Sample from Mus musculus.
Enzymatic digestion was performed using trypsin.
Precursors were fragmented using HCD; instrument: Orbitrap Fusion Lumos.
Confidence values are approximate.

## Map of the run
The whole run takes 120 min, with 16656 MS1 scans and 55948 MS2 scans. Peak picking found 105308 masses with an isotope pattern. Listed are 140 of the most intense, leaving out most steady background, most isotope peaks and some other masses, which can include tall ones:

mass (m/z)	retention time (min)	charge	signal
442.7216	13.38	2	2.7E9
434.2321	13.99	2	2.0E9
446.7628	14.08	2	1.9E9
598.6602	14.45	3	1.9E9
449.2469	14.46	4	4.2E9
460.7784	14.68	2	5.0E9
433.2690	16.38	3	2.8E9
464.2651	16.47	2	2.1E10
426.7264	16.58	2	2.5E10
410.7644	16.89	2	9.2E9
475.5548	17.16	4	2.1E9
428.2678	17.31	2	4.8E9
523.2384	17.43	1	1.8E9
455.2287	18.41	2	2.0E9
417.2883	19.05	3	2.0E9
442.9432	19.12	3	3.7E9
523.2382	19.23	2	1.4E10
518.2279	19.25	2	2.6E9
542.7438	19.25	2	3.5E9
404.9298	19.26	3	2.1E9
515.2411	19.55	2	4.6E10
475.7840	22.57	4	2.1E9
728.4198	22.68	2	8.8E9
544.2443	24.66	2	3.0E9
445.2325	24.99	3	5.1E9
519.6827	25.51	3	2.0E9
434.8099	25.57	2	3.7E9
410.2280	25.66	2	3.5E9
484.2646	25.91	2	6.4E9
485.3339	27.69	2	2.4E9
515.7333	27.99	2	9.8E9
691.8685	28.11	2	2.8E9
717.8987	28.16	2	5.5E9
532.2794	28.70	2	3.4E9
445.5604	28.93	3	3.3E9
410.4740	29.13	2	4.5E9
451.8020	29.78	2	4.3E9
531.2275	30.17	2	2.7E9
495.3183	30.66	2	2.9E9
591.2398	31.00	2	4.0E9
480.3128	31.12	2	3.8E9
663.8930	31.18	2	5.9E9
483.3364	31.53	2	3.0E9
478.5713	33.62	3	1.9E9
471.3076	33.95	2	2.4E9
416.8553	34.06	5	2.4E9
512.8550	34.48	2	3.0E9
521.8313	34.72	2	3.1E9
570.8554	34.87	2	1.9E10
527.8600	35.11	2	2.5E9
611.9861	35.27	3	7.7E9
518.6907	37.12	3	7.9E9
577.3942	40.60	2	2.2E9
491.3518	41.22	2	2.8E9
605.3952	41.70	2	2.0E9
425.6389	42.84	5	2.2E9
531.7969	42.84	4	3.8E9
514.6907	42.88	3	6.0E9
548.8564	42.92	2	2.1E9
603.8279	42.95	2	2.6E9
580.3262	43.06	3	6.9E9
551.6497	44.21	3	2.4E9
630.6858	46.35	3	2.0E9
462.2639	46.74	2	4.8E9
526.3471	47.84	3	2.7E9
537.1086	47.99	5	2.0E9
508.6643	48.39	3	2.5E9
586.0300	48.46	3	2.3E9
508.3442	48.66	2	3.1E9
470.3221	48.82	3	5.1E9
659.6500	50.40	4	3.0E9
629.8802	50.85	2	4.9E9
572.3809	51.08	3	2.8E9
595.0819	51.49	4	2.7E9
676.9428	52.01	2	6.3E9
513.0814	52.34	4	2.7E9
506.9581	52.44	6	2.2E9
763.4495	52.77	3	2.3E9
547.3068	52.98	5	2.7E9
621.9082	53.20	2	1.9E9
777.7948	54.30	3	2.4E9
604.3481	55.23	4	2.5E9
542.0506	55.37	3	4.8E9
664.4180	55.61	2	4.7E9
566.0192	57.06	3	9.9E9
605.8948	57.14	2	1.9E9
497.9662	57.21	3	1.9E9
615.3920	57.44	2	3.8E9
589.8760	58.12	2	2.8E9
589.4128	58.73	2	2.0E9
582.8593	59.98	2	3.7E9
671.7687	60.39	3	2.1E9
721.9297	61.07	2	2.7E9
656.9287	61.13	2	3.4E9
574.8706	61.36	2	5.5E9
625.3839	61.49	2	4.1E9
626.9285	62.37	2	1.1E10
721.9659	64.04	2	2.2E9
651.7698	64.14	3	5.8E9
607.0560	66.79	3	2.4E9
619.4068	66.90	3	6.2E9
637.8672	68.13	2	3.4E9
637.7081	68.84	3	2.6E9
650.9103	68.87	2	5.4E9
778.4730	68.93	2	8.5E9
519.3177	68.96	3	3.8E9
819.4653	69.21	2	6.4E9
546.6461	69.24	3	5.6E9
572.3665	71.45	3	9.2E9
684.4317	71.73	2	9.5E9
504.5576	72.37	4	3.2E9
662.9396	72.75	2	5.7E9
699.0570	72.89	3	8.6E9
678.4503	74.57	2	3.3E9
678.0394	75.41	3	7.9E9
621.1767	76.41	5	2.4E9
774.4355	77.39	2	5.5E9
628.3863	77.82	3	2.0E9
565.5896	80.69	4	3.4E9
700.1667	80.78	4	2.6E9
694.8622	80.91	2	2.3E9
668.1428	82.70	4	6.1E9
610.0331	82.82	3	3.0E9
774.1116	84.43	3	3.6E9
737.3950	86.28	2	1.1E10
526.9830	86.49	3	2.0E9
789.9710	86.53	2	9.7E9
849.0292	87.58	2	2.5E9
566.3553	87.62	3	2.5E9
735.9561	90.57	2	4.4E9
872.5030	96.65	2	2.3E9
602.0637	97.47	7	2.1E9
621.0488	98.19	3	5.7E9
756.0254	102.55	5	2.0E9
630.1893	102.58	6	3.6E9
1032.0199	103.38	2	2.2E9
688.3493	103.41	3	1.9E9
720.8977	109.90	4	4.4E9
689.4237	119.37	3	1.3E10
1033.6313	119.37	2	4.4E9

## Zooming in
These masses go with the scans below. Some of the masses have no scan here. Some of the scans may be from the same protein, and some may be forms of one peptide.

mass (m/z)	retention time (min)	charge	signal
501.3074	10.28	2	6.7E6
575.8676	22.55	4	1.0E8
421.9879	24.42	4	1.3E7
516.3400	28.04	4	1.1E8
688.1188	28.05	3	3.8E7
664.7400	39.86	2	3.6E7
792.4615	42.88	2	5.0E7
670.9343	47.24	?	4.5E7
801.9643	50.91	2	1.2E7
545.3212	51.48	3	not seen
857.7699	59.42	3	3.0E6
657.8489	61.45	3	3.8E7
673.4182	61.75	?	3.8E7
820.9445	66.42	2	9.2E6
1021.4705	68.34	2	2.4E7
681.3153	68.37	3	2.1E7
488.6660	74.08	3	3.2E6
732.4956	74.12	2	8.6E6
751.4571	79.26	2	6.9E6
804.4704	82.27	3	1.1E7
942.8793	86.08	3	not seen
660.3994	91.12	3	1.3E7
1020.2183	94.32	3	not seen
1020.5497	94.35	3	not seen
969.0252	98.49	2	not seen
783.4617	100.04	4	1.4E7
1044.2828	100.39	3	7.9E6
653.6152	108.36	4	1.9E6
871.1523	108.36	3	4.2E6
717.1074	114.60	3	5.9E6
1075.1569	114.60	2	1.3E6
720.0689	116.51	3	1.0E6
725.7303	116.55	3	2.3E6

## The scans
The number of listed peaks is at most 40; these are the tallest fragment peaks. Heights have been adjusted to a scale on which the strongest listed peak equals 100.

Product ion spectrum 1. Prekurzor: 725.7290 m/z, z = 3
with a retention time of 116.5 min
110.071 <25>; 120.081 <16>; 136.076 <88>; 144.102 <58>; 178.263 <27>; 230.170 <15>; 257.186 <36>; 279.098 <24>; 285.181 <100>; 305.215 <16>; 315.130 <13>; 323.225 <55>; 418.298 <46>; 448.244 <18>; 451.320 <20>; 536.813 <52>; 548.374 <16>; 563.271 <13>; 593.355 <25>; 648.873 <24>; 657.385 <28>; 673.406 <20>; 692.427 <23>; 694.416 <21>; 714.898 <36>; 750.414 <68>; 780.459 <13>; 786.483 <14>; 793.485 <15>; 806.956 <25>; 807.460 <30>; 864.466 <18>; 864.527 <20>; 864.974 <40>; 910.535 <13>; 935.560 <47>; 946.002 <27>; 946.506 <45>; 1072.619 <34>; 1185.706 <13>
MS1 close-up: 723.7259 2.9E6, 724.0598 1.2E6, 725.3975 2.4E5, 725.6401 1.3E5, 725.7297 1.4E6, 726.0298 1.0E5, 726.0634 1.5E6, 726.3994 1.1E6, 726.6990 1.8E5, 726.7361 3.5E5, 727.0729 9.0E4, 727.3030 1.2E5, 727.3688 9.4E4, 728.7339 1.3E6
Top candidate: [TMTpro]-PSSPLRVAVVC[Carbamidomethyl]SSNQNR (0.15); alternatively [TMTpro]-FYLLSM[Oxidation]FPYPSGK[TMTpro] with an M+1 precursor (0.15); alternatively none of these (0.70)
Another sequence also explains some of the peaks.
Annotated peaks, assuming the first: 305.215 whole tag; 786.483 b(5)

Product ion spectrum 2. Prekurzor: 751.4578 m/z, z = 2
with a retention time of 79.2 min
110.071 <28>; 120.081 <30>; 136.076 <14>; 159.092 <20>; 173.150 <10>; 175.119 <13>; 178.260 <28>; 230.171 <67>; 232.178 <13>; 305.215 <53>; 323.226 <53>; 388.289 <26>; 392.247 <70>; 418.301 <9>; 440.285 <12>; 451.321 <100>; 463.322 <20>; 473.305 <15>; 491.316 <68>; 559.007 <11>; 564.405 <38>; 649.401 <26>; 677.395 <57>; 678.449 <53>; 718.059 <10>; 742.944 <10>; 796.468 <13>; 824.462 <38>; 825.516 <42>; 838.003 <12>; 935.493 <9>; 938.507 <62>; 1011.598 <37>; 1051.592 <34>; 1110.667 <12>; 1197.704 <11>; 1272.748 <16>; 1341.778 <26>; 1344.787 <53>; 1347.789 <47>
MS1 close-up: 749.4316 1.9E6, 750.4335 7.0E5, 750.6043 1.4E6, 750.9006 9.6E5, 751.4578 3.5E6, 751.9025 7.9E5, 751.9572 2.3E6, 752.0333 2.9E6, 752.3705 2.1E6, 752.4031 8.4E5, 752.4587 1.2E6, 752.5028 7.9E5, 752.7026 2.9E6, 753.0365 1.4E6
Top candidate: [TMTpro]-SVWFNLK[TMTpro] (0.99)
From: Small ribosomal subunit protein uS5m (Mrps5, Q99N87)
Annotated peaks: 120.081 imm. F; 159.092 imm. W; 305.215 whole tag; 392.247 b(1); 451.321 y(1); 463.322 a(2); 473.305 b(2)-H2O; 491.316 b(2); 564.405 y(2); 649.401 a(3); 677.395 b(3); 678.449 y(3); 742.944 p-NH3²⁺; 796.468 a(4); 824.462 b(4); 825.516 y(4); 938.507 b(5); 1011.598 y(5); 1051.592 b(6); 1110.667 y(6)

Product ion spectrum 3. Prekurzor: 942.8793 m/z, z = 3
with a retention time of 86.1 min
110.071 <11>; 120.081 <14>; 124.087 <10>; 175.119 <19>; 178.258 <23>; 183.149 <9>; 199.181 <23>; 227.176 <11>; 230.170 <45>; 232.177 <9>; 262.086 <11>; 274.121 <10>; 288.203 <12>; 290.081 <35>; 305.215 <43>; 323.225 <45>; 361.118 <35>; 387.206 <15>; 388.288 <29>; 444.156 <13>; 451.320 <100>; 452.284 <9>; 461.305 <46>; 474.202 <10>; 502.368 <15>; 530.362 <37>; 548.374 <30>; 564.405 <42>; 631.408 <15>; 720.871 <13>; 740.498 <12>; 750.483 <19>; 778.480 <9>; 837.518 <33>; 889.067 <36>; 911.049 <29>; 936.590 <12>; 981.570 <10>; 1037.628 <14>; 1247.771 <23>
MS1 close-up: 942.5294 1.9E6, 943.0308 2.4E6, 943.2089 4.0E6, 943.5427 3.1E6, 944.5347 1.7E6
Top candidate: LIC[Carbamidomethyl]EATNFTPK[TMTpro]PITVSWLK[TMTpro] (0.99)
From: Immunoglobulin heavy constant mu (Ighm, P01872)
Annotated peaks: 120.081 imm. F; 199.181 a(2); 227.176 b(2); 305.215 whole tag; 361.118 int(C[Carbamidomethyl]EA); 387.206 b(3); 451.320 y(1); 474.202 int(IC[Carbamidomethyl]EA); 564.405 y(2); 631.408 int(TPK[TMTpro]); 740.498 int(PK[TMTpro]PI); 750.483 y(3); 778.480 int(FTPK[TMTpro]); 837.518 y(4); 889.067 y(10)²⁺; 936.590 y(5); 1037.628 y(6); 1247.771 y(8)

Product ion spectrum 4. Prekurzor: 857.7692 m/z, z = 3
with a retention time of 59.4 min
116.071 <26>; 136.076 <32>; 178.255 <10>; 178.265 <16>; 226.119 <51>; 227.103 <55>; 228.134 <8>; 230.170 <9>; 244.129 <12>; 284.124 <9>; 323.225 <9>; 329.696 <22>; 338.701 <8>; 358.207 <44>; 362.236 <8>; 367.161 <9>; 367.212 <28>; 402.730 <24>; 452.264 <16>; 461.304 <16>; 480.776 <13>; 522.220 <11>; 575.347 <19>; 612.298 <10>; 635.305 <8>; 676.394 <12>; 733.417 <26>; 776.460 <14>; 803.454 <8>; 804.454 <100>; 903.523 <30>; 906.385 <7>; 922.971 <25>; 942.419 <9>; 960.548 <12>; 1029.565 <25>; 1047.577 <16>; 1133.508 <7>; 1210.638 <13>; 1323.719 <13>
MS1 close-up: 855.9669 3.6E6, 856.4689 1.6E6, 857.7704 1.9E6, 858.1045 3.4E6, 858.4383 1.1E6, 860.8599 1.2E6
Top candidate: GVNTGAVGSYIYDK[TMTpro]DPEGTVQP (0.60); alternatively none of these (0.40)
From: Cysteine-rich protein 2 (Crip2, Q9DCT8), if the peptide is right
Annotated peaks: 116.071 y(1); 136.076 imm. Y; 226.119 y(2)-H2O; 227.103 y(2)-NH3; 228.134 int(GAV); 244.129 y(2); 284.124 int(PEG); 612.298 y(6)-H2O; 922.971 b(15)²⁺

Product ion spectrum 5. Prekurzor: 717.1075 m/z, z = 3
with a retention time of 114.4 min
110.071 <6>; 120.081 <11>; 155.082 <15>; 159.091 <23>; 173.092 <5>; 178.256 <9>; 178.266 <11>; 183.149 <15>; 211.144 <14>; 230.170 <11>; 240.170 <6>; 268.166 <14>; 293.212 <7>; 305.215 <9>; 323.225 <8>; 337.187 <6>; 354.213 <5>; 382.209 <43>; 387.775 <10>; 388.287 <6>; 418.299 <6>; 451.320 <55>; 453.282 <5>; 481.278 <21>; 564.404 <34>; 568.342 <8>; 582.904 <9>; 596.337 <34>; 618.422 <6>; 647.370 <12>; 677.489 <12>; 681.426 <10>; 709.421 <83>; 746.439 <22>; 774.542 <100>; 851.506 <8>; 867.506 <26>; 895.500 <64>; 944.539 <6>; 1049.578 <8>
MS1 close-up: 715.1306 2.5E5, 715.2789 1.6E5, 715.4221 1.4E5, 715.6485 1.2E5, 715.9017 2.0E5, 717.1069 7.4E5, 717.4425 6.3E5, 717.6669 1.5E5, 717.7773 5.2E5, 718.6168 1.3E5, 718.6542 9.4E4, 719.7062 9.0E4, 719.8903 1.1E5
Top candidate: [TMTpro]-SGFLWPGLNVPLIK[TMTpro] (0.99)
From: Small ribosomal subunit protein uS5m (Mrps5, Q99N87)
Annotated peaks: 120.081 imm. F; 155.082 int(PG); 159.091 imm. W; 183.149 int(PL-CO); 211.144 int(PL); 268.166 int(PGL); 305.215 whole tag; 382.209 int(PGLN); 387.775 y(4)²⁺; 451.320 y(1); 481.278 int(PGLNV); 564.404 y(2); 568.342 a(3); 596.337 b(3); 677.489 y(3); 681.426 a(4); 709.421 b(4); 774.542 y(4); 867.506 a(5); 895.500 b(5); 1049.578 b(7)

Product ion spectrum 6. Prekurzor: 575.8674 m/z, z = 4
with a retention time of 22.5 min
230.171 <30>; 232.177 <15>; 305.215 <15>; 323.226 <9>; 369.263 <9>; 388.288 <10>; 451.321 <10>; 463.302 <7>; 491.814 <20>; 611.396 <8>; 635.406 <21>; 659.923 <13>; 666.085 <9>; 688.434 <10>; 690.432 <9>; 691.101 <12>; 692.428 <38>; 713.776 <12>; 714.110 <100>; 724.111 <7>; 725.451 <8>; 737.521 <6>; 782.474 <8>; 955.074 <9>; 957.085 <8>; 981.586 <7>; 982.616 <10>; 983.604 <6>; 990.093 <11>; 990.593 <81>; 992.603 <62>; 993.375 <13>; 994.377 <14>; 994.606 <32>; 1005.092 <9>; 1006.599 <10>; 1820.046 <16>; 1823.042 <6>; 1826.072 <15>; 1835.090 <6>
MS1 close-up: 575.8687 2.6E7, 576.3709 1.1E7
Top candidate: [TMTpro]-K[TMTpro]TSGPPK[TMTpro]GPSK[TMTpro] (0.99)
From: Cysteine-rich protein 2 (Crip2, Q9DCT8)
Annotated peaks: 305.215 whole tag; 369.263 b(1)²⁺; 451.321 y(1); 463.302 b(3)²⁺; 491.814 b(4)²⁺; 611.396 y(6)²⁺; 635.406 y(3); 659.923 y(7)²⁺; 688.434 y(8)²⁺; 692.428 y(4); 737.521 b(1); 782.474 y(10)²⁺; 982.616 b(4)

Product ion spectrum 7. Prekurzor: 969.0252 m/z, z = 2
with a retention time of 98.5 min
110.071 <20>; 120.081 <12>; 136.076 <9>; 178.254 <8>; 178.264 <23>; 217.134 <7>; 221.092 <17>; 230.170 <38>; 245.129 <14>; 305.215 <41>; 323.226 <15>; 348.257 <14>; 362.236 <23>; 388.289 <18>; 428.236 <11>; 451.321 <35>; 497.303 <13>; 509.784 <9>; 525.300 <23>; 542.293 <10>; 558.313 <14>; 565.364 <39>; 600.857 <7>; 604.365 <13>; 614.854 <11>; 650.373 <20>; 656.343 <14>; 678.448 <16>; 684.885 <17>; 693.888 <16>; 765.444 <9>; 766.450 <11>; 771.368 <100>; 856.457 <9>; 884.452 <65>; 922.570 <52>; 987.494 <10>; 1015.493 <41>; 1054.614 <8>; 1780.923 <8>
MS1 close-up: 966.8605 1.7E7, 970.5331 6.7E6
Top candidate: [TMTpro]-GYMDLMPFINK[TMTpro] (0.90)
From: Thioredoxin-like protein 1 (Txnl1, Q8CDN6)
Annotated peaks: 120.081 imm. F; 136.076 imm. Y; 217.134 int(PF-CO); 245.129 int(PF); 305.215 whole tag; 362.236 b(1); 451.321 y(1); 497.303 a(2); 525.300 b(2); 565.364 y(2); 656.343 b(3); 678.448 y(3); 771.368 b(4); 856.457 a(5); 884.452 b(5); 922.570 y(5); 987.494 a(6); 1015.493 b(6)

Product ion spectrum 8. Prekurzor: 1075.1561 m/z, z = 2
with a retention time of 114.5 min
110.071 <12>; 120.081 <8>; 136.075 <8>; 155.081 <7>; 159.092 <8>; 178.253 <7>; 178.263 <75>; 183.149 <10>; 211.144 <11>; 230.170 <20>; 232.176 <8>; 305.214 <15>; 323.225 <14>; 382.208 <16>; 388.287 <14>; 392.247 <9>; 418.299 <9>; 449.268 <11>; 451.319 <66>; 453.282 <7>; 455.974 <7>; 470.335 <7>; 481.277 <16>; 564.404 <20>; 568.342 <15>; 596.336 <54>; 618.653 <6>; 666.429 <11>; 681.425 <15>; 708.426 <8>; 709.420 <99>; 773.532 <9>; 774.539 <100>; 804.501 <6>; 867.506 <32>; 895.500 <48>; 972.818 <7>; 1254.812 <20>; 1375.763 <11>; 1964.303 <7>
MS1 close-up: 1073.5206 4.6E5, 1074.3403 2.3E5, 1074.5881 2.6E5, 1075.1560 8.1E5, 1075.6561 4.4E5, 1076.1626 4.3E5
The same neutral mass as scan 5, in a different charge state and at about the same time. The peaks in common include that scan's b(3), b(4), b(5), y(1), y(2) and y(4).
Top candidate: [TMTpro]-SGFLWPGLNVPLIK[TMTpro] (0.99)
From: Small ribosomal subunit protein uS5m (Mrps5, Q99N87)
Annotated peaks: 120.081 imm. F; 155.081 int(PG); 159.092 imm. W; 183.149 int(PL-CO); 211.144 int(PL); 305.214 whole tag; 382.208 int(PGLN); 392.247 b(1); 449.268 b(2); 451.319 y(1); 481.277 int(PGLNV); 564.404 y(2); 568.342 a(3); 596.336 b(3); 681.425 a(4); 709.420 b(4); 774.539 y(4); 867.506 a(5); 895.500 b(5); 1254.812 y(9); 1375.763 b(10)

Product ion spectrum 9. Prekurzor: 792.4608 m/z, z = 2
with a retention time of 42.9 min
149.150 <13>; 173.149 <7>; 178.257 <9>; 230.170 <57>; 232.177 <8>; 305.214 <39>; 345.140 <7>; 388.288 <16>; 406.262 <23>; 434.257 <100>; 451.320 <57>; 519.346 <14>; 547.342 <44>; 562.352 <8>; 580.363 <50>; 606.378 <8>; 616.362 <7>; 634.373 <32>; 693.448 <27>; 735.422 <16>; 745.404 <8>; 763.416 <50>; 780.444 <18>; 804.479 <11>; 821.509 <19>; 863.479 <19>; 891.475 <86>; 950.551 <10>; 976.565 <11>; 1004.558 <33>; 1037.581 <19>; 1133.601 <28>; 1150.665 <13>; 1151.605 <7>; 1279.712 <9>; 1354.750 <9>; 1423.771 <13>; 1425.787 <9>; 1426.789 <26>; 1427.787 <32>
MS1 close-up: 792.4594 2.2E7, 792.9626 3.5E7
Top candidate: [TMTpro]-ELSEQIEK[TMTpro] (0.99)
From: Ezrin (Ezr, P26040)
Annotated peaks: 305.214 whole tag; 345.140 int(SEQ); 406.262 a(1); 434.257 b(1); 451.320 y(1); 519.346 a(2); 547.342 b(2); 562.352 y(2)-H2O; 580.363 y(2); 606.378 a(3); 616.362 b(3)-H2O; 634.373 b(3); 693.448 y(3); 735.422 a(4); 745.404 b(4)-H2O; 763.416 b(4); 804.479 y(4)-NH3; 821.509 y(4); 863.479 a(5); 891.475 b(5); 950.551 y(5); 976.565 a(6); 1004.558 b(6); 1037.581 y(6); 1133.601 b(7); 1150.665 y(7)

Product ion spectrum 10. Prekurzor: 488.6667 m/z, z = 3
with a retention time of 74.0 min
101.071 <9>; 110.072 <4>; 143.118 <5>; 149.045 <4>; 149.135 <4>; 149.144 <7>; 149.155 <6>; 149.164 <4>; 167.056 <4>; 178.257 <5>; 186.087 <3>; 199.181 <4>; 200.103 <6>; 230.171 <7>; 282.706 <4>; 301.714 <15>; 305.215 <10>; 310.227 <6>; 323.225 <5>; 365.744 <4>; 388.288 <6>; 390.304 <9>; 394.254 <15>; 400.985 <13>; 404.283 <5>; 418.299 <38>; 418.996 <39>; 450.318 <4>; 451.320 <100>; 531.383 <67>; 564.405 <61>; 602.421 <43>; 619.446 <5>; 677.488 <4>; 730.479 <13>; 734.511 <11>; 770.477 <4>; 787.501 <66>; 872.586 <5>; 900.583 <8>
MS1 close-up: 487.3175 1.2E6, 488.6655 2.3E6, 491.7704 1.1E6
Top candidate: [TMTpro]-LLAQGLIK[TMTpro] (0.98)
From: Probable leucine--tRNA ligase, mitochondrial (Lars2, Q8VDC0) (or a close relative)
Annotated peaks: 101.071 imm. Q; 186.087 int(QG); 200.103 int(AQ); 282.706 y(2)²⁺; 305.215 whole tag; 390.304 a(1); 418.299 b(1); 451.320 y(1); 531.383 b(2); 564.405 y(2); 602.421 b(3); 677.488 y(3); 730.479 b(4); 734.511 y(4); 770.477 b(5)-NH3; 787.501 b(5); 872.586 a(6); 900.583 b(6)

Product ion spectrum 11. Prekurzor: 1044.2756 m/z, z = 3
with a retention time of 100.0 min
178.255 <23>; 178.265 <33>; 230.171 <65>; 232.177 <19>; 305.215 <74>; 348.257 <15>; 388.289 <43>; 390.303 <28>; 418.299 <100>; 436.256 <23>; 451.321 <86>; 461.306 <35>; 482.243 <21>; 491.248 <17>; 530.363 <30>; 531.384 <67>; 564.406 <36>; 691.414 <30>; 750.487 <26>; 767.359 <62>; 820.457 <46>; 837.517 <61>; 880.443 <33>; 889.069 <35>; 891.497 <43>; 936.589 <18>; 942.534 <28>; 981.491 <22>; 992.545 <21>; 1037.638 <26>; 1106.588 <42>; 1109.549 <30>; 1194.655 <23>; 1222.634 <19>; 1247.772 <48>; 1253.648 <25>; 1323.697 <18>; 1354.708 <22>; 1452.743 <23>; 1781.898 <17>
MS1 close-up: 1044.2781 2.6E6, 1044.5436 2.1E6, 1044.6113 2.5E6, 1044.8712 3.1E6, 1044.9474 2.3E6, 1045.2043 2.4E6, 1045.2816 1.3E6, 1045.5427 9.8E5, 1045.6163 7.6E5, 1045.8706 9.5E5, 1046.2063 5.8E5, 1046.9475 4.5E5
Relative to scan 3, the neutral mass is about 304.19 Da heavier. Recurring here: scan 3's y(1), y(2), y(3), y(4), y(5), y(6), y(8) and y(10)²⁺.
Top candidate: [TMTpro]-LIC[Carbamidomethyl]EATNFTPK[TMTpro]PITVSWLK[TMTpro] (0.99)
From: Immunoglobulin heavy constant mu (Ighm, P01872)
Annotated peaks: 305.215 whole tag; 390.303 a(1); 418.299 b(1); 451.321 y(1); 530.363 int(PK[TMTpro]); 531.384 b(2); 564.406 y(2); 691.414 b(3); 750.487 y(3); 820.457 b(4); 837.517 y(4); 889.069 y(10)²⁺; 891.497 b(5); 936.589 y(5); 942.534 b(11)²⁺; 992.545 b(6); 1037.638 y(6); 1106.588 b(7); 1247.772 y(8); 1253.648 b(8); 1354.708 b(9)

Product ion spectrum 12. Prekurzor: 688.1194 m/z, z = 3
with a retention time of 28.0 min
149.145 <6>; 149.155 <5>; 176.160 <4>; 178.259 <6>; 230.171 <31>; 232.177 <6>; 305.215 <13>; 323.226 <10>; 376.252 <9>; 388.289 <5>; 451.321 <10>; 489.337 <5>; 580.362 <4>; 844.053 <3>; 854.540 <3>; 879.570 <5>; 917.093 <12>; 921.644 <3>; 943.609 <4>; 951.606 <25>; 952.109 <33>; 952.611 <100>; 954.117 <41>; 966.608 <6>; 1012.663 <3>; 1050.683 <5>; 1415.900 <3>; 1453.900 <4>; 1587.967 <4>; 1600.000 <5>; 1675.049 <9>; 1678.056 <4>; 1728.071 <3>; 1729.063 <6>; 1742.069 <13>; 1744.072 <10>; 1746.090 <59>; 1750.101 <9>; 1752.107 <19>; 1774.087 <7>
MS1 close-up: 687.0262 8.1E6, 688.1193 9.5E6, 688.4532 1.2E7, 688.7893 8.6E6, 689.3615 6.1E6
Top candidate: [TMTpro]-ALK[TMTpro]EK[TMTpro]EK[TMTpro] (0.90)
From: Cytochrome c oxidase subunit 4 isoform 1, mitochondrial (Cox4i1, P19783) (or a close relative)
Annotated peaks: 305.215 whole tag; 376.252 b(1); 451.321 y(1); 489.337 b(2); 580.362 y(2); 844.053 y(6)²⁺; 921.644 b(3); 1012.663 y(3); 1050.683 b(4)

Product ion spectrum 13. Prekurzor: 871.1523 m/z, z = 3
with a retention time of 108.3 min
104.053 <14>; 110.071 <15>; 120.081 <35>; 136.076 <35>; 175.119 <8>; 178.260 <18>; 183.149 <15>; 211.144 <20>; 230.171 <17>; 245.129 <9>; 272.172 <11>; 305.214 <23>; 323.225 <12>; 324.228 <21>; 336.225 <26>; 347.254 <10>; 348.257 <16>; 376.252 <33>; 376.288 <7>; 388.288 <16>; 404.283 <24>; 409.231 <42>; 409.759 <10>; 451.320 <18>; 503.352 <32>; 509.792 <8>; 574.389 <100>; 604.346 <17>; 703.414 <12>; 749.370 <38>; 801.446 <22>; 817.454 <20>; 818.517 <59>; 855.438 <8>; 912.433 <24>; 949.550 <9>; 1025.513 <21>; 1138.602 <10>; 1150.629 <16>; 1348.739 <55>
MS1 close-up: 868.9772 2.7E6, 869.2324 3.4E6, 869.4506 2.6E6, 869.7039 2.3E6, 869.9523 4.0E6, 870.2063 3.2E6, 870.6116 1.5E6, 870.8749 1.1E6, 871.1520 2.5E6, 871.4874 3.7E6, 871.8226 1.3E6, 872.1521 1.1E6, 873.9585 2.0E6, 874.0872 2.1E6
Top candidate: [TMTpro]-VVAPFMSNIPLLLYPQDHPR (0.99)
From: Prosaposin (Psap, Q61207)
Annotated peaks: 104.053 imm. M; 110.071 imm. H; 120.081 imm. F; 136.076 imm. Y; 175.119 y(1); 183.149 int(IP-CO); 211.144 int(IP); 245.129 int(PF); 272.172 y(2); 305.214 whole tag; 324.228 int(IPL); 376.288 a(1); 404.283 b(1); 409.231 y(3); 503.352 b(2); 574.389 b(3); 749.370 y(6); 818.517 b(5); 912.433 y(7); 949.550 b(6); 1025.513 y(8); 1138.602 y(9); 1150.629 b(8); 1348.739 y(11)

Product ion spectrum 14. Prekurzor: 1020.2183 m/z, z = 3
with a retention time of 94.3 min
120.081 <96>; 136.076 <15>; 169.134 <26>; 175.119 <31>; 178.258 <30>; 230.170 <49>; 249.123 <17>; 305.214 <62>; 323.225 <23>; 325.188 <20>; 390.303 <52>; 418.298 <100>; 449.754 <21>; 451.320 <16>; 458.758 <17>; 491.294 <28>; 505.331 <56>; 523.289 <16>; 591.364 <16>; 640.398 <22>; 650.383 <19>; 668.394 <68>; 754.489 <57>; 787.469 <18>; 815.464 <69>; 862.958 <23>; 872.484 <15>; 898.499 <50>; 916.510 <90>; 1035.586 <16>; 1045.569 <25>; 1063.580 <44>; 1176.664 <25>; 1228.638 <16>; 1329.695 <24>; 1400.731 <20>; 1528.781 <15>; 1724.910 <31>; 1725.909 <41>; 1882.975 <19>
Top candidate: [TMTpro]-ISYFTFIGTPVQATNMNDFK[TMTpro]R (0.99)
From: Thioredoxin-like protein 1 (Txnl1, Q8CDN6)
Annotated peaks: 120.081 imm. F; 136.076 imm. Y; 175.119 y(1); 249.123 int(FT); 305.214 whole tag; 325.188 int(PVQ); 390.303 a(1); 418.298 b(1); 505.331 b(2); 640.398 a(3); 650.383 b(3)-H2O; 668.394 b(3); 754.489 y(3); 787.469 a(4); 815.464 b(4); 862.958 y(12)²⁺; 898.499 b(5)-H2O; 916.510 b(5); 1035.586 a(6); 1045.569 b(6)-H2O; 1063.580 b(6); 1176.664 b(7); 1228.638 y(7); 1329.695 y(8); 1400.731 y(9); 1528.781 y(10); 1724.910 y(12); 1725.909 y(12)+i; 1882.975 y(14)

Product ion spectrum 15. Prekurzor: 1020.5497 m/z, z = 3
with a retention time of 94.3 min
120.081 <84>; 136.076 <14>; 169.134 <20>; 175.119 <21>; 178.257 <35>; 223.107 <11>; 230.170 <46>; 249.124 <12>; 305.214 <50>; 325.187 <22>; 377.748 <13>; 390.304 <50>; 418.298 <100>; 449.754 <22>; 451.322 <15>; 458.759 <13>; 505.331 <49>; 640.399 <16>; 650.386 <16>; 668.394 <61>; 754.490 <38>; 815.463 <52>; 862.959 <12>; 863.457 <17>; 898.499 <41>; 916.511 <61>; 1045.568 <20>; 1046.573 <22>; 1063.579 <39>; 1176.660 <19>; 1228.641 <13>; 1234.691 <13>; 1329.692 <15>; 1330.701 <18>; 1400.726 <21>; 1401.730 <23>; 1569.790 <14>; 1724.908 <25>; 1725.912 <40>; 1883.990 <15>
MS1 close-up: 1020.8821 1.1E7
Top candidate: [TMTpro]-ISYFTFIGTPVQATNMNDFK[TMTpro]R with an M+1 precursor (0.85); alternatively none of these (0.15)
From: Thioredoxin-like protein 1 (Txnl1, Q8CDN6)
Annotated peaks: 120.081 imm. F; 136.076 imm. Y; 175.119 y(1); 249.124 int(FT); 305.214 whole tag; 325.187 int(PVQ); 377.748 y(3)²⁺; 390.304 a(1); 418.298 b(1); 505.331 b(2); 640.399 a(3); 650.386 b(3)-H2O; 668.394 b(3); 754.490 y(3); 815.463 b(4); 862.959 y(12)²⁺; 863.457 y(12)²⁺+i; 898.499 b(5)-H2O; 916.511 b(5); 1045.568 b(6)-H2O; 1046.573 b(6)-H2O+i; 1063.579 b(6); 1176.660 b(7); 1228.641 y(7); 1329.692 y(8); 1330.701 y(8)+i; 1400.726 y(9); 1401.730 y(9)+i; 1724.908 y(12); 1725.912 y(12)+i

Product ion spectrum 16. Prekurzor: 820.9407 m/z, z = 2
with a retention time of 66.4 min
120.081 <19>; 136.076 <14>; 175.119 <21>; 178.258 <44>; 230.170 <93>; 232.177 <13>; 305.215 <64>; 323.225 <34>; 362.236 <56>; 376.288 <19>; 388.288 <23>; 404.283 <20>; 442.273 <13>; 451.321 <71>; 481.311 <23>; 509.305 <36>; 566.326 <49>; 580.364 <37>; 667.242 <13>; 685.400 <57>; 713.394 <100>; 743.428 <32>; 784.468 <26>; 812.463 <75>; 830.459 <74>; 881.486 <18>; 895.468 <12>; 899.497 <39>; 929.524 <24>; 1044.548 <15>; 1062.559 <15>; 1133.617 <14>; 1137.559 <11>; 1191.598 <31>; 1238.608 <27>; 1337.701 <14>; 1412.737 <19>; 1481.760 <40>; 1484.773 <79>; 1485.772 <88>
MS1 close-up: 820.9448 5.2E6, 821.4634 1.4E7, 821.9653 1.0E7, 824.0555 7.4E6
Top candidate: [TMTpro]-VTGSMNMLNLTR (0.60); alternatively none of these (0.40)
From: Small ribosomal subunit protein uS5m (Mrps5, Q99N87), if the peptide is right
Annotated peaks: 175.119 y(1); 305.215 whole tag; 376.288 a(1); 404.283 b(1)
Probable co-eluting peptide: [TMTpro]-GFGFVSYEK[TMTpro], charge 2, m/z 821.46; its peaks: 451.321 y(1); 509.305 b(2); 566.326 b(3); 580.364 y(2); 713.394 b(4); 743.428 y(3); 812.463 b(5); 830.459 y(4); 899.497 b(6); 929.524 y(5); 1062.559 b(7); 1133.617 y(7); 1191.598 b(8)

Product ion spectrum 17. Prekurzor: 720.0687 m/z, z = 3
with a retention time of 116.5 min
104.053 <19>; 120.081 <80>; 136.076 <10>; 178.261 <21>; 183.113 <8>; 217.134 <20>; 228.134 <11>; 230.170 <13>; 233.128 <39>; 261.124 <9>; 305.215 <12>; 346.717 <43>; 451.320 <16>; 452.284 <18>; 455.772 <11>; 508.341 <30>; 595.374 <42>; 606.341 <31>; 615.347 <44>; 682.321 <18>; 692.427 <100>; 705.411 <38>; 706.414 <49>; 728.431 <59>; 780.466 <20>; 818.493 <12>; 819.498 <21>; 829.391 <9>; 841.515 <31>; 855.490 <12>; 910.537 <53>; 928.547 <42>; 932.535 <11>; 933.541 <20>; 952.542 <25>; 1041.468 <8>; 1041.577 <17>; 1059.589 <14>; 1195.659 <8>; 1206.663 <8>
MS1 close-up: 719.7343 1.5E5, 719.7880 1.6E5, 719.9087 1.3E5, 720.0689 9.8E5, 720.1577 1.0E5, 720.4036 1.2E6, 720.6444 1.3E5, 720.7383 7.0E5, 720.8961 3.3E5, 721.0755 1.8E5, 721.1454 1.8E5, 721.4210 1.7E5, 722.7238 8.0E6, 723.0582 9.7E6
Top candidate: [TMTpro]-FYLLSMFPYPSGK[TMTpro] (0.99)
From: Probable leucine--tRNA ligase, mitochondrial (Lars2, Q8VDC0)
Annotated peaks: 104.053 imm. M; 120.081 imm. F; 136.076 imm. Y; 233.128 int(PY-CO); 261.124 int(PY); 305.215 whole tag; 346.717 y(4)²⁺; 451.320 y(1); 452.284 b(1); 508.341 y(2); 595.374 y(3); 615.347 b(2); 692.427 y(4); 728.431 b(3); 841.515 b(4); 855.490 y(5); 910.537 b(5)-H2O; 928.547 b(5); 952.542 y(6); 1041.577 b(6)-H2O; 1059.589 b(6); 1206.663 b(7)

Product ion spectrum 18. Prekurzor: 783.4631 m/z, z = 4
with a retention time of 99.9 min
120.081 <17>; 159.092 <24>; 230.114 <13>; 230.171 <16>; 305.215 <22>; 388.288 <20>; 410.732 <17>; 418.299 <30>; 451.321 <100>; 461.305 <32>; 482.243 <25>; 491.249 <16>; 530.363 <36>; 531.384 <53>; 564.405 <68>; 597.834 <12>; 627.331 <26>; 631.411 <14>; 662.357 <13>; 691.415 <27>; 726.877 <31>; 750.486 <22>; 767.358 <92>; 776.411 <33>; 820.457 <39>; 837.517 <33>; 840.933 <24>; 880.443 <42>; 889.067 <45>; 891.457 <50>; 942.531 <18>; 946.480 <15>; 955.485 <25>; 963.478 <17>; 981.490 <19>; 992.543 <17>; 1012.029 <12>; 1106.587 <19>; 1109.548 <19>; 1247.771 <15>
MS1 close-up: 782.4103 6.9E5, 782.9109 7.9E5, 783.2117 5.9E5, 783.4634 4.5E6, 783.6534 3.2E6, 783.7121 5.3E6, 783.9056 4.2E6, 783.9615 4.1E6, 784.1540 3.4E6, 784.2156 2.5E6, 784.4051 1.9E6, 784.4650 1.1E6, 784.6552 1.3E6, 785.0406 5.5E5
The same neutral mass as scan 11, in a different charge state and at about the same time. Shared peaks include that scan's b(7), b(11)²⁺, y(1), y(2), y(3), y(4), y(8) and y(10)²⁺.
Top candidate: [TMTpro]-LIC[Carbamidomethyl]EATNFTPK[TMTpro]PITVSWLK[TMTpro] (0.99)
From: Immunoglobulin heavy constant mu (Ighm, P01872)
Annotated peaks: 120.081 imm. F; 159.092 imm. W; 305.215 whole tag; 418.299 b(1); 451.321 y(1); 530.363 int(PK[TMTpro]); 531.384 b(2); 564.405 y(2); 631.411 int(TPK[TMTpro]); 691.415 b(3); 750.486 y(3); 820.457 b(4); 837.517 y(4); 889.067 y(10)²⁺; 942.531 b(11)²⁺; 992.543 b(6); 1106.587 b(7); 1247.771 y(8)

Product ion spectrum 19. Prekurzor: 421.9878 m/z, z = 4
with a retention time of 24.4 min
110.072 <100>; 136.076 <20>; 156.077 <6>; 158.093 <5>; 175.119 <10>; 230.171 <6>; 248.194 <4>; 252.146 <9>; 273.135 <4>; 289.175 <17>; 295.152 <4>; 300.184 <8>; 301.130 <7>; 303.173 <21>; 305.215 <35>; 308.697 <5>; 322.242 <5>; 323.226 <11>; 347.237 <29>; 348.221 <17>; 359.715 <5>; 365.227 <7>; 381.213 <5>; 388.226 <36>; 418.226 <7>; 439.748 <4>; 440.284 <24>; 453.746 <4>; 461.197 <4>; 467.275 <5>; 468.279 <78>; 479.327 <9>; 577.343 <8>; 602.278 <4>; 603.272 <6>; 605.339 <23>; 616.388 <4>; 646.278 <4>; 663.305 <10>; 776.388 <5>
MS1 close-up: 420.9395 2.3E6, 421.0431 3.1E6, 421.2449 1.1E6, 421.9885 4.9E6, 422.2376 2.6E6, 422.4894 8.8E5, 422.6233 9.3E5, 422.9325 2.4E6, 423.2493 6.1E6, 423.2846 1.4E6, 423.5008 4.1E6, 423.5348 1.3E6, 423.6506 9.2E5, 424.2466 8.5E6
Top candidate: no confident match

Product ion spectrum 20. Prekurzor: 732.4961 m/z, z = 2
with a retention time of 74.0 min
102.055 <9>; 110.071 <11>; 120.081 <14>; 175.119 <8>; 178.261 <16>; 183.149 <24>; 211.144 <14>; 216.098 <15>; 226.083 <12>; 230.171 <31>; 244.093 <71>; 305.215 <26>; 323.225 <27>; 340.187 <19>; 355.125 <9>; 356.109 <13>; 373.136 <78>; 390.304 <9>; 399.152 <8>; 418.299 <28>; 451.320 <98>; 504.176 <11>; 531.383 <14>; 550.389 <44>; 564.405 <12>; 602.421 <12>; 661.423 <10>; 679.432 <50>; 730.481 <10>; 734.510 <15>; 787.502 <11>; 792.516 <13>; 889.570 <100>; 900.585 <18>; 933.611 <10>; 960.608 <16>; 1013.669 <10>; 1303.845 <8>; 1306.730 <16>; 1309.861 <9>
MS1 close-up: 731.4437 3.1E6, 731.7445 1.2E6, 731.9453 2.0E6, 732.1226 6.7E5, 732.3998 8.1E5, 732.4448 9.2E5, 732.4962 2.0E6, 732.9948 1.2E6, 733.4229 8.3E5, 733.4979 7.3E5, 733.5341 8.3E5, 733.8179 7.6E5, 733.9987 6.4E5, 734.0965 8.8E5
Same neutral mass as scan 10, at another charge and at about the same time. The peaks in common include scan 10's b(2), b(3), b(4), b(5), b(6), y(1), y(2) and y(4).
Top candidate: [TMTpro]-LLAQGLIK[TMTpro] (0.98)
From: Probable leucine--tRNA ligase, mitochondrial (Lars2, Q8VDC0) (or a close relative)
Annotated peaks: 305.215 whole tag; 390.304 a(1); 418.299 b(1); 451.320 y(1); 531.383 b(2); 564.405 y(2); 602.421 b(3); 730.481 b(4); 734.510 y(4); 787.502 b(5); 900.585 b(6); 933.611 y(6); 1013.669 b(7)

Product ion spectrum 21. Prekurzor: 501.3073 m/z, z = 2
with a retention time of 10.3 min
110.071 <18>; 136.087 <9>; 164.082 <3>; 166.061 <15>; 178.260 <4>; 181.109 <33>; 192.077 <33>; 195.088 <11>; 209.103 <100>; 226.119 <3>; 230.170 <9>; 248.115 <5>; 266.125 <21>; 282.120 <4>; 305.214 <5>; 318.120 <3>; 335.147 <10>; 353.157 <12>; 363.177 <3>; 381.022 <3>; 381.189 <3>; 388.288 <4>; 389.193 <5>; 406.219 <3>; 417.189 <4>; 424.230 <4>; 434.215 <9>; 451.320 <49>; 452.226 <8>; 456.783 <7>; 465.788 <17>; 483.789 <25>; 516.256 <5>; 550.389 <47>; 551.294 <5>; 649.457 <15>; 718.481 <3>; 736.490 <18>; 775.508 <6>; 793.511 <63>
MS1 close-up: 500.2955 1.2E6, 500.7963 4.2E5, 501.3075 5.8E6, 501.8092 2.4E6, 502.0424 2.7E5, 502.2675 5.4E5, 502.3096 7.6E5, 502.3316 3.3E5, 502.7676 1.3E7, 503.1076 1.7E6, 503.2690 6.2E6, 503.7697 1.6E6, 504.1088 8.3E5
Top candidate: AHGSVVK[TMTpro] (0.99)
From: Cytochrome c oxidase subunit 4 isoform 1, mitochondrial (Cox4i1, P19783)
Annotated peaks: 110.071 imm. H; 181.109 a(2); 195.088 int(HG); 209.103 b(2); 248.115 b(3)-H2O; 266.125 b(3); 282.120 int(HGS); 305.214 whole tag; 335.147 b(4)-H2O; 353.157 b(4); 381.189 int(HGSV); 424.230 a(5); 434.215 b(5)-H2O; 451.320 y(1); 452.226 b(5); 456.783 y(6)-H2O²⁺; 465.788 y(6)²⁺; 550.389 y(2); 551.294 b(6); 649.457 y(3); 718.481 y(4)-H2O; 736.490 y(4); 775.508 y(5)-H2O; 793.511 y(5)

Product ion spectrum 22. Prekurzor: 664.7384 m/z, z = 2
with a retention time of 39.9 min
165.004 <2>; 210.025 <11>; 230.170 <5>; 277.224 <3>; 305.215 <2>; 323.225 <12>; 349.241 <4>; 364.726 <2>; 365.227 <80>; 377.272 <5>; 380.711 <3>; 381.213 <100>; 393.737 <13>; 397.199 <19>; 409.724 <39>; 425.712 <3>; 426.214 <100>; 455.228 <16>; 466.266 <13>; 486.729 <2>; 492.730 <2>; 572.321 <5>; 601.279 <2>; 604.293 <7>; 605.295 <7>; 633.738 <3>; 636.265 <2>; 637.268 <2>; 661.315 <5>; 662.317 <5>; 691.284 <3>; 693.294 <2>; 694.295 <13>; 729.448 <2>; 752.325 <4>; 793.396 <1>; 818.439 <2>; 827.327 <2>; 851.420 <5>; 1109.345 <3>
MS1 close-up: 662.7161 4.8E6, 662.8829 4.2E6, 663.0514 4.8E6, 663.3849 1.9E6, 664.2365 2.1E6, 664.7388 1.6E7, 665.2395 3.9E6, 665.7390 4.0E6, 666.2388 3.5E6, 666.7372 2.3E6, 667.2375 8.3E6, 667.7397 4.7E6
Top candidate: unassigned

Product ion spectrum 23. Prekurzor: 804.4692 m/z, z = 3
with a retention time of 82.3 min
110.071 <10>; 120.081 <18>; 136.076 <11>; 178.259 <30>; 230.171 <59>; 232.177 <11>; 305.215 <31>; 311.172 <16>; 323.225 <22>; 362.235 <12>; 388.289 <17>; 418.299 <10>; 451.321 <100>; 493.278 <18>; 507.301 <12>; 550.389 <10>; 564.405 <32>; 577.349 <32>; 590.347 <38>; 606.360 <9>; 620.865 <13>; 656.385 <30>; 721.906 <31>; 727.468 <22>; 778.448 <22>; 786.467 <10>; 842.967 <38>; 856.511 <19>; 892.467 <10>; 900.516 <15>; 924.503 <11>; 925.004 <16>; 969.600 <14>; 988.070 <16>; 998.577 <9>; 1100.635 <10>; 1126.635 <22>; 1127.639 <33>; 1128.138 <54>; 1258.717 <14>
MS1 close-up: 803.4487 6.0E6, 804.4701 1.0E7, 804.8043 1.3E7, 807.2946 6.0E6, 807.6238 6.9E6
Top candidate: [TMTpro]-GMLK[TMTpro]DSAMLEYLK[TMTpro] (0.99)
From: Ezrin (Ezr, P26040)
Annotated peaks: 136.076 imm. Y; 305.215 whole tag; 362.235 b(1); 451.321 y(1); 493.278 b(2); 564.405 y(2); 577.349 b(5)²⁺; 606.360 b(3); 620.865 b(6)²⁺; 656.385 b(7)²⁺; 721.906 b(8)²⁺; 727.468 y(3); 778.448 b(9)²⁺; 842.967 b(10)²⁺; 856.511 y(4); 924.503 b(11)²⁺; 925.004 b(11)²⁺+i; 969.600 y(5); 1100.635 y(6); 1258.717 y(8)

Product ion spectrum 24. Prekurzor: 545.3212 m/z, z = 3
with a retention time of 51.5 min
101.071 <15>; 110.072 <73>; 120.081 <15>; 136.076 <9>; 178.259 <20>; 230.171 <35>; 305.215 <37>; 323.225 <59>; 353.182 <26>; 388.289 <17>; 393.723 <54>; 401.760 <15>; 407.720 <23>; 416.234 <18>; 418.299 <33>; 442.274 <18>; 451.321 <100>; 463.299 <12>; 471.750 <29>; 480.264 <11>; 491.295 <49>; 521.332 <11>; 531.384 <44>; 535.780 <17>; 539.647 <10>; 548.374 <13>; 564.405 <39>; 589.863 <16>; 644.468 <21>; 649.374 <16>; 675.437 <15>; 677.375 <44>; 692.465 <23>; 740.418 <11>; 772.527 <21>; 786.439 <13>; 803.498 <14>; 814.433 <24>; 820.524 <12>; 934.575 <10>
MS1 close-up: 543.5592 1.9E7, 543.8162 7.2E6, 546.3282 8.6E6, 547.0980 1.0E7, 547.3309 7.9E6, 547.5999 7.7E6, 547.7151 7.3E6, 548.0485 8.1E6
Top candidate: [TMTpro]-WWHQQIK[TMTpro] (0.99)
From: Probable leucine--tRNA ligase, mitochondrial (Lars2, Q8VDC0)
Annotated peaks: 101.071 imm. Q; 110.072 imm. H; 305.215 whole tag; 407.720 b(3)²⁺; 451.321 y(1); 463.299 a(1); 471.750 b(4)²⁺; 491.295 b(1); 535.780 b(5)²⁺; 539.647 p-NH3³⁺; 564.405 y(2); 649.374 a(2); 675.437 y(3)-NH3; 677.375 b(2); 692.465 y(3); 786.439 a(3); 803.498 y(4)-NH3; 814.433 b(3); 820.524 y(4)

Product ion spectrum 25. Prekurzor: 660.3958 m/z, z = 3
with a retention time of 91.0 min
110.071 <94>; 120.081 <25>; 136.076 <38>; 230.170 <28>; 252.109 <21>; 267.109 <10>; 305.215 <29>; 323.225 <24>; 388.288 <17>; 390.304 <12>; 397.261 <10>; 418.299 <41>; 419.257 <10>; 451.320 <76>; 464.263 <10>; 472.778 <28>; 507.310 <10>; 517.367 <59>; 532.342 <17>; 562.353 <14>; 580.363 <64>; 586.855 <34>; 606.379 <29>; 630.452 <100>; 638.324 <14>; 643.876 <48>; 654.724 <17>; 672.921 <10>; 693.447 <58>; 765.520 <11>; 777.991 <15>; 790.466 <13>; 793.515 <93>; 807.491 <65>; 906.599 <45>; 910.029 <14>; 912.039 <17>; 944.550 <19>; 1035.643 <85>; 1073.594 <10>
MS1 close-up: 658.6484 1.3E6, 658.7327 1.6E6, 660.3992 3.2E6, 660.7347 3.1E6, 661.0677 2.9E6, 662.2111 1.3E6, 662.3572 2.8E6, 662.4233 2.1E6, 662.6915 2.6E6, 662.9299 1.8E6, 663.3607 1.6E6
Top candidate: [TMTpro]-LVLYLEHNLEK[TMTpro] (0.90)
From: Prosaposin (Psap, Q61207)
Annotated peaks: 110.071 imm. H; 136.076 imm. Y; 252.109 int(HN); 267.109 int(EH); 305.215 whole tag; 390.304 a(1); 418.299 b(1); 451.320 y(1); 464.263 y(5)-NH3²⁺; 472.778 y(5)²⁺; 517.367 b(2); 562.353 y(2)-H2O; 580.363 y(2); 586.855 b(7)²⁺; 630.452 b(3); 643.876 b(8)²⁺; 654.724 p-NH3³⁺; 693.447 y(3); 765.520 a(4); 790.466 y(4)-NH3; 793.515 b(4); 807.491 y(4); 906.599 b(5); 944.550 y(5); 1035.643 b(6); 1073.594 y(6)

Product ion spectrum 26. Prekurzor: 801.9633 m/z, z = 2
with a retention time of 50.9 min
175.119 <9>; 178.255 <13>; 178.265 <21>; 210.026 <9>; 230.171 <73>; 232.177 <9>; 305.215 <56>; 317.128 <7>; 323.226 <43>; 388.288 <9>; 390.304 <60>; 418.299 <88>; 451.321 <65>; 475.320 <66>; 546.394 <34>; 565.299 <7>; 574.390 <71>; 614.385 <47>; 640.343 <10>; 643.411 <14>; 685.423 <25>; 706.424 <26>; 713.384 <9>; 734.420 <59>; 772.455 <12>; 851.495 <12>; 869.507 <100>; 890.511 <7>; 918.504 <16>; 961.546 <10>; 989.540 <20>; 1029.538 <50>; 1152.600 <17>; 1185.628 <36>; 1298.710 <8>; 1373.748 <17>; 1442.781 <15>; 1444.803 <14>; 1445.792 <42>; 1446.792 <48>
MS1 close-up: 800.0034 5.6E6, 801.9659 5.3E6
Top candidate: [TMTpro]-IGVC[Carbamidomethyl]PSAYK[TMTpro] (0.99)
From: Prosaposin (Psap, Q61207)
Annotated peaks: 305.215 whole tag; 317.128 int(GVC[Carbamidomethyl]); 390.304 a(1); 418.299 b(1); 451.321 y(1); 475.320 b(2); 546.394 a(3); 574.390 b(3); 614.385 y(2); 685.423 y(3); 706.424 a(4); 734.420 b(4); 772.455 y(4); 851.495 y(5)-H2O; 869.507 y(5); 890.511 a(6); 918.504 b(6); 961.546 a(7); 989.540 b(7); 1029.538 y(6); 1152.600 b(8); 1185.628 y(8)

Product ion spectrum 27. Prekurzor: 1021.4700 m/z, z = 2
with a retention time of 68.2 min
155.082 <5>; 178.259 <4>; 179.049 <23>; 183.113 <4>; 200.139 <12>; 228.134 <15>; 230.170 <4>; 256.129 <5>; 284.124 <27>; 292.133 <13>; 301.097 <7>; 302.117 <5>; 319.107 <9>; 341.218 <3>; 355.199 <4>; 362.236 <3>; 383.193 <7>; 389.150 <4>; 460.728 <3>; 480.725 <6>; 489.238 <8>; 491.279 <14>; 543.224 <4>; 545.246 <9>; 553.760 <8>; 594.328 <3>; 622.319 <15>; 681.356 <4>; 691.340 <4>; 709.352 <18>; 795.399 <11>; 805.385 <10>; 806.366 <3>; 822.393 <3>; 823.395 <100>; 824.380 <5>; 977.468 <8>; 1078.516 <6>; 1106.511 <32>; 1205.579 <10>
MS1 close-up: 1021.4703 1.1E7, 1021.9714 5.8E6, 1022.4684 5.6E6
Top candidate: [TMTpro]-GEMSNPGEVC[Carbamidomethyl]SALNLC[Carbamidomethyl] (0.99)
From: Prosaposin (Psap, Q61207)
Annotated peaks: 155.082 int(PG); 179.049 y(1); 200.139 int(LN-CO); 228.134 int(LN); 284.124 int(PGE); 292.133 y(2); 301.097 int(C[Carbamidomethyl]SA-H2O); 319.107 int(C[Carbamidomethyl]SA); 341.218 int(LNL); 362.236 b(1); 383.193 int(PGEV); 389.150 y(3)-NH3; 491.279 b(2); 543.224 int(PGEVC[Carbamidomethyl]); 594.328 a(3); 622.319 b(3); 681.356 a(4); 691.340 b(4)-H2O; 709.352 b(4); 795.399 a(5); 805.385 b(5)-H2O; 806.366 b(5)-NH3; 823.395 b(5); 977.468 b(7); 1078.516 a(8); 1106.511 b(8); 1205.579 b(9)

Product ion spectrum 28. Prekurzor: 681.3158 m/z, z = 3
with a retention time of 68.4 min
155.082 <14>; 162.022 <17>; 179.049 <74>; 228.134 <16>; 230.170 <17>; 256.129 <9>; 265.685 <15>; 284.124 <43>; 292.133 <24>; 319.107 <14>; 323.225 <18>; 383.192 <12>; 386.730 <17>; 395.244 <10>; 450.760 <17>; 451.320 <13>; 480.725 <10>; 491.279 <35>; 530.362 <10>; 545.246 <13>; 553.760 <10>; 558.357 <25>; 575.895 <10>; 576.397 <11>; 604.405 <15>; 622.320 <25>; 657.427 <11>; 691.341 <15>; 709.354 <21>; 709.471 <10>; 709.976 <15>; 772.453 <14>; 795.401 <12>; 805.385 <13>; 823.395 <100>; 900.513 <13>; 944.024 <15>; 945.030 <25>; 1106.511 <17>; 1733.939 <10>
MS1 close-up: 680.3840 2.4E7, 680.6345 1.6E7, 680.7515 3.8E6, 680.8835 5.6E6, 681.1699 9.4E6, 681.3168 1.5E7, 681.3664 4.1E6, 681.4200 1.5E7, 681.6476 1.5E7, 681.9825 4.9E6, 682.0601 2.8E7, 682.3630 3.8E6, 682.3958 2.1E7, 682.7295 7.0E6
Same neutral mass as scan 27, at another charge and at about the same time. Recurring here: that scan's b(2), b(3), b(4), b(5), b(8), y(1) and y(2).
Top candidate: [TMTpro]-GEMSNPGEVC[Carbamidomethyl]SALNLC[Carbamidomethyl] (0.90)
From: Prosaposin (Psap, Q61207)
Annotated peaks: 155.082 int(PG); 179.049 y(1); 228.134 int(LN); 284.124 int(PGE); 292.133 y(2); 319.107 int(C[Carbamidomethyl]SA); 383.192 int(PGEV); 491.279 b(2); 622.320 b(3); 691.341 b(4)-H2O; 709.354 b(4); 795.401 a(5); 805.385 b(5)-H2O; 823.395 b(5); 1106.511 b(8)

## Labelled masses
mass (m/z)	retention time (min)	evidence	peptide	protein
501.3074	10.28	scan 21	AHGSVVK[TMTpro]	Cox4i1
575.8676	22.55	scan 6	[TMTpro]-K[TMTpro]TSGPPK[TMTpro]GPSK[TMTpro]	Crip2
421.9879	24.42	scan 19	no label	-
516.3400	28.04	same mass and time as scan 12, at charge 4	[TMTpro]-ALK[TMTpro]EK[TMTpro]EK[TMTpro]	Cox4i1 (or a close relative)
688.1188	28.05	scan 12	[TMTpro]-ALK[TMTpro]EK[TMTpro]EK[TMTpro]	Cox4i1 (or a close relative)
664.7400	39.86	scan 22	no label	-
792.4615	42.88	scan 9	[TMTpro]-ELSEQIEK[TMTpro]	Ezr
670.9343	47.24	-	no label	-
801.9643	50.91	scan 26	[TMTpro]-IGVC[Carbamidomethyl]PSAYK[TMTpro]	Psap
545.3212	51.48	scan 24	[TMTpro]-WWHQQIK[TMTpro]	Lars2
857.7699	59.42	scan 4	GVNTGAVGSYIYDK[TMTpro]DPEGTVQP (uncertain)	Crip2, if the peptide is right
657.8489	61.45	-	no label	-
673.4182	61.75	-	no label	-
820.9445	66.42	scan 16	[TMTpro]-VTGSMNMLNLTR (uncertain)	Mrps5, if the peptide is right
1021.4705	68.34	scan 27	[TMTpro]-GEMSNPGEVC[Carbamidomethyl]SALNLC[Carbamidomethyl]	Psap
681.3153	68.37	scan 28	[TMTpro]-GEMSNPGEVC[Carbamidomethyl]SALNLC[Carbamidomethyl]	Psap
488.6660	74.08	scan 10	[TMTpro]-LLAQGLIK[TMTpro]	Lars2 (or a close relative)
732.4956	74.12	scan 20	[TMTpro]-LLAQGLIK[TMTpro]	Lars2 (or a close relative)
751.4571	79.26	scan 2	[TMTpro]-SVWFNLK[TMTpro]	Mrps5
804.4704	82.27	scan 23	[TMTpro]-GMLK[TMTpro]DSAMLEYLK[TMTpro]	Ezr
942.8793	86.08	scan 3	LIC[Carbamidomethyl]EATNFTPK[TMTpro]PITVSWLK[TMTpro]	Ighm
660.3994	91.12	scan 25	[TMTpro]-LVLYLEHNLEK[TMTpro]	Psap
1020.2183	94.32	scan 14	[TMTpro]-ISYFTFIGTPVQATNMNDFK[TMTpro]R	Txnl1
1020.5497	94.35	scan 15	[TMTpro]-ISYFTFIGTPVQATNMNDFK[TMTpro]R with an M+1 precursor	Txnl1
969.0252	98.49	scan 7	[TMTpro]-GYMDLMPFINK[TMTpro]	Txnl1
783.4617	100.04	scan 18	[TMTpro]-LIC[Carbamidomethyl]EATNFTPK[TMTpro]PITVSWLK[TMTpro]	Ighm
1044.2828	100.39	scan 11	[TMTpro]-LIC[Carbamidomethyl]EATNFTPK[TMTpro]PITVSWLK[TMTpro]	Ighm
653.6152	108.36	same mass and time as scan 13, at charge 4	[TMTpro]-VVAPFMSNIPLLLYPQDHPR	Psap
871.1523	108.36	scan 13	[TMTpro]-VVAPFMSNIPLLLYPQDHPR	Psap
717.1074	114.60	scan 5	[TMTpro]-SGFLWPGLNVPLIK[TMTpro]	Mrps5
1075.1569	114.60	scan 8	[TMTpro]-SGFLWPGLNVPLIK[TMTpro]	Mrps5
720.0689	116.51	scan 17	[TMTpro]-FYLLSMFPYPSGK[TMTpro]	Lars2
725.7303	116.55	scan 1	[TMTpro]-PSSPLRVAVVC[Carbamidomethyl]SSNQNR (only a guess)	-

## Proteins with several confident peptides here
- Scans 2, 5 and 8: 2 peptides of Small ribosomal subunit protein uS5m (Mrps5, Q99N87). These scans cover residues 139-152 and 422-428 of its 432 residues. Scan 16 may belong here too.
- Scans 7, 14 and 15: 2 peptides of Thioredoxin-like protein 1 (Txnl1, Q8CDN6). These scans cover residues 122-132 and 260-280 of its 289 residues.
- Scans 9 and 23: 2 peptides of Ezrin (Ezr, P26040). These scans cover residues 181-193 and 364-371 of its 586 residues.
- Scans 10, 17, 20 and 24: 3 peptides of Probable leucine--tRNA ligase, mitochondrial (Lars2, Q8VDC0). These scans cover residues 61-67, 83-95 and 592-599 of its 902 residues. 1 of the peptides could also come from a close relative.
- Scans 12 and 21: 2 peptides of Cytochrome c oxidase subunit 4 isoform 1, mitochondrial (Cox4i1, P19783). These scans cover residues 23-29 and 61-67 of its 169 residues. 1 of the peptides could also come from a close relative.
- Scans 13, 25, 26, 27 and 28: 4 peptides of Prosaposin (Psap, Q61207). These scans cover residues 123-138, 166-185, 448-458 and 512-520 of its 557 residues.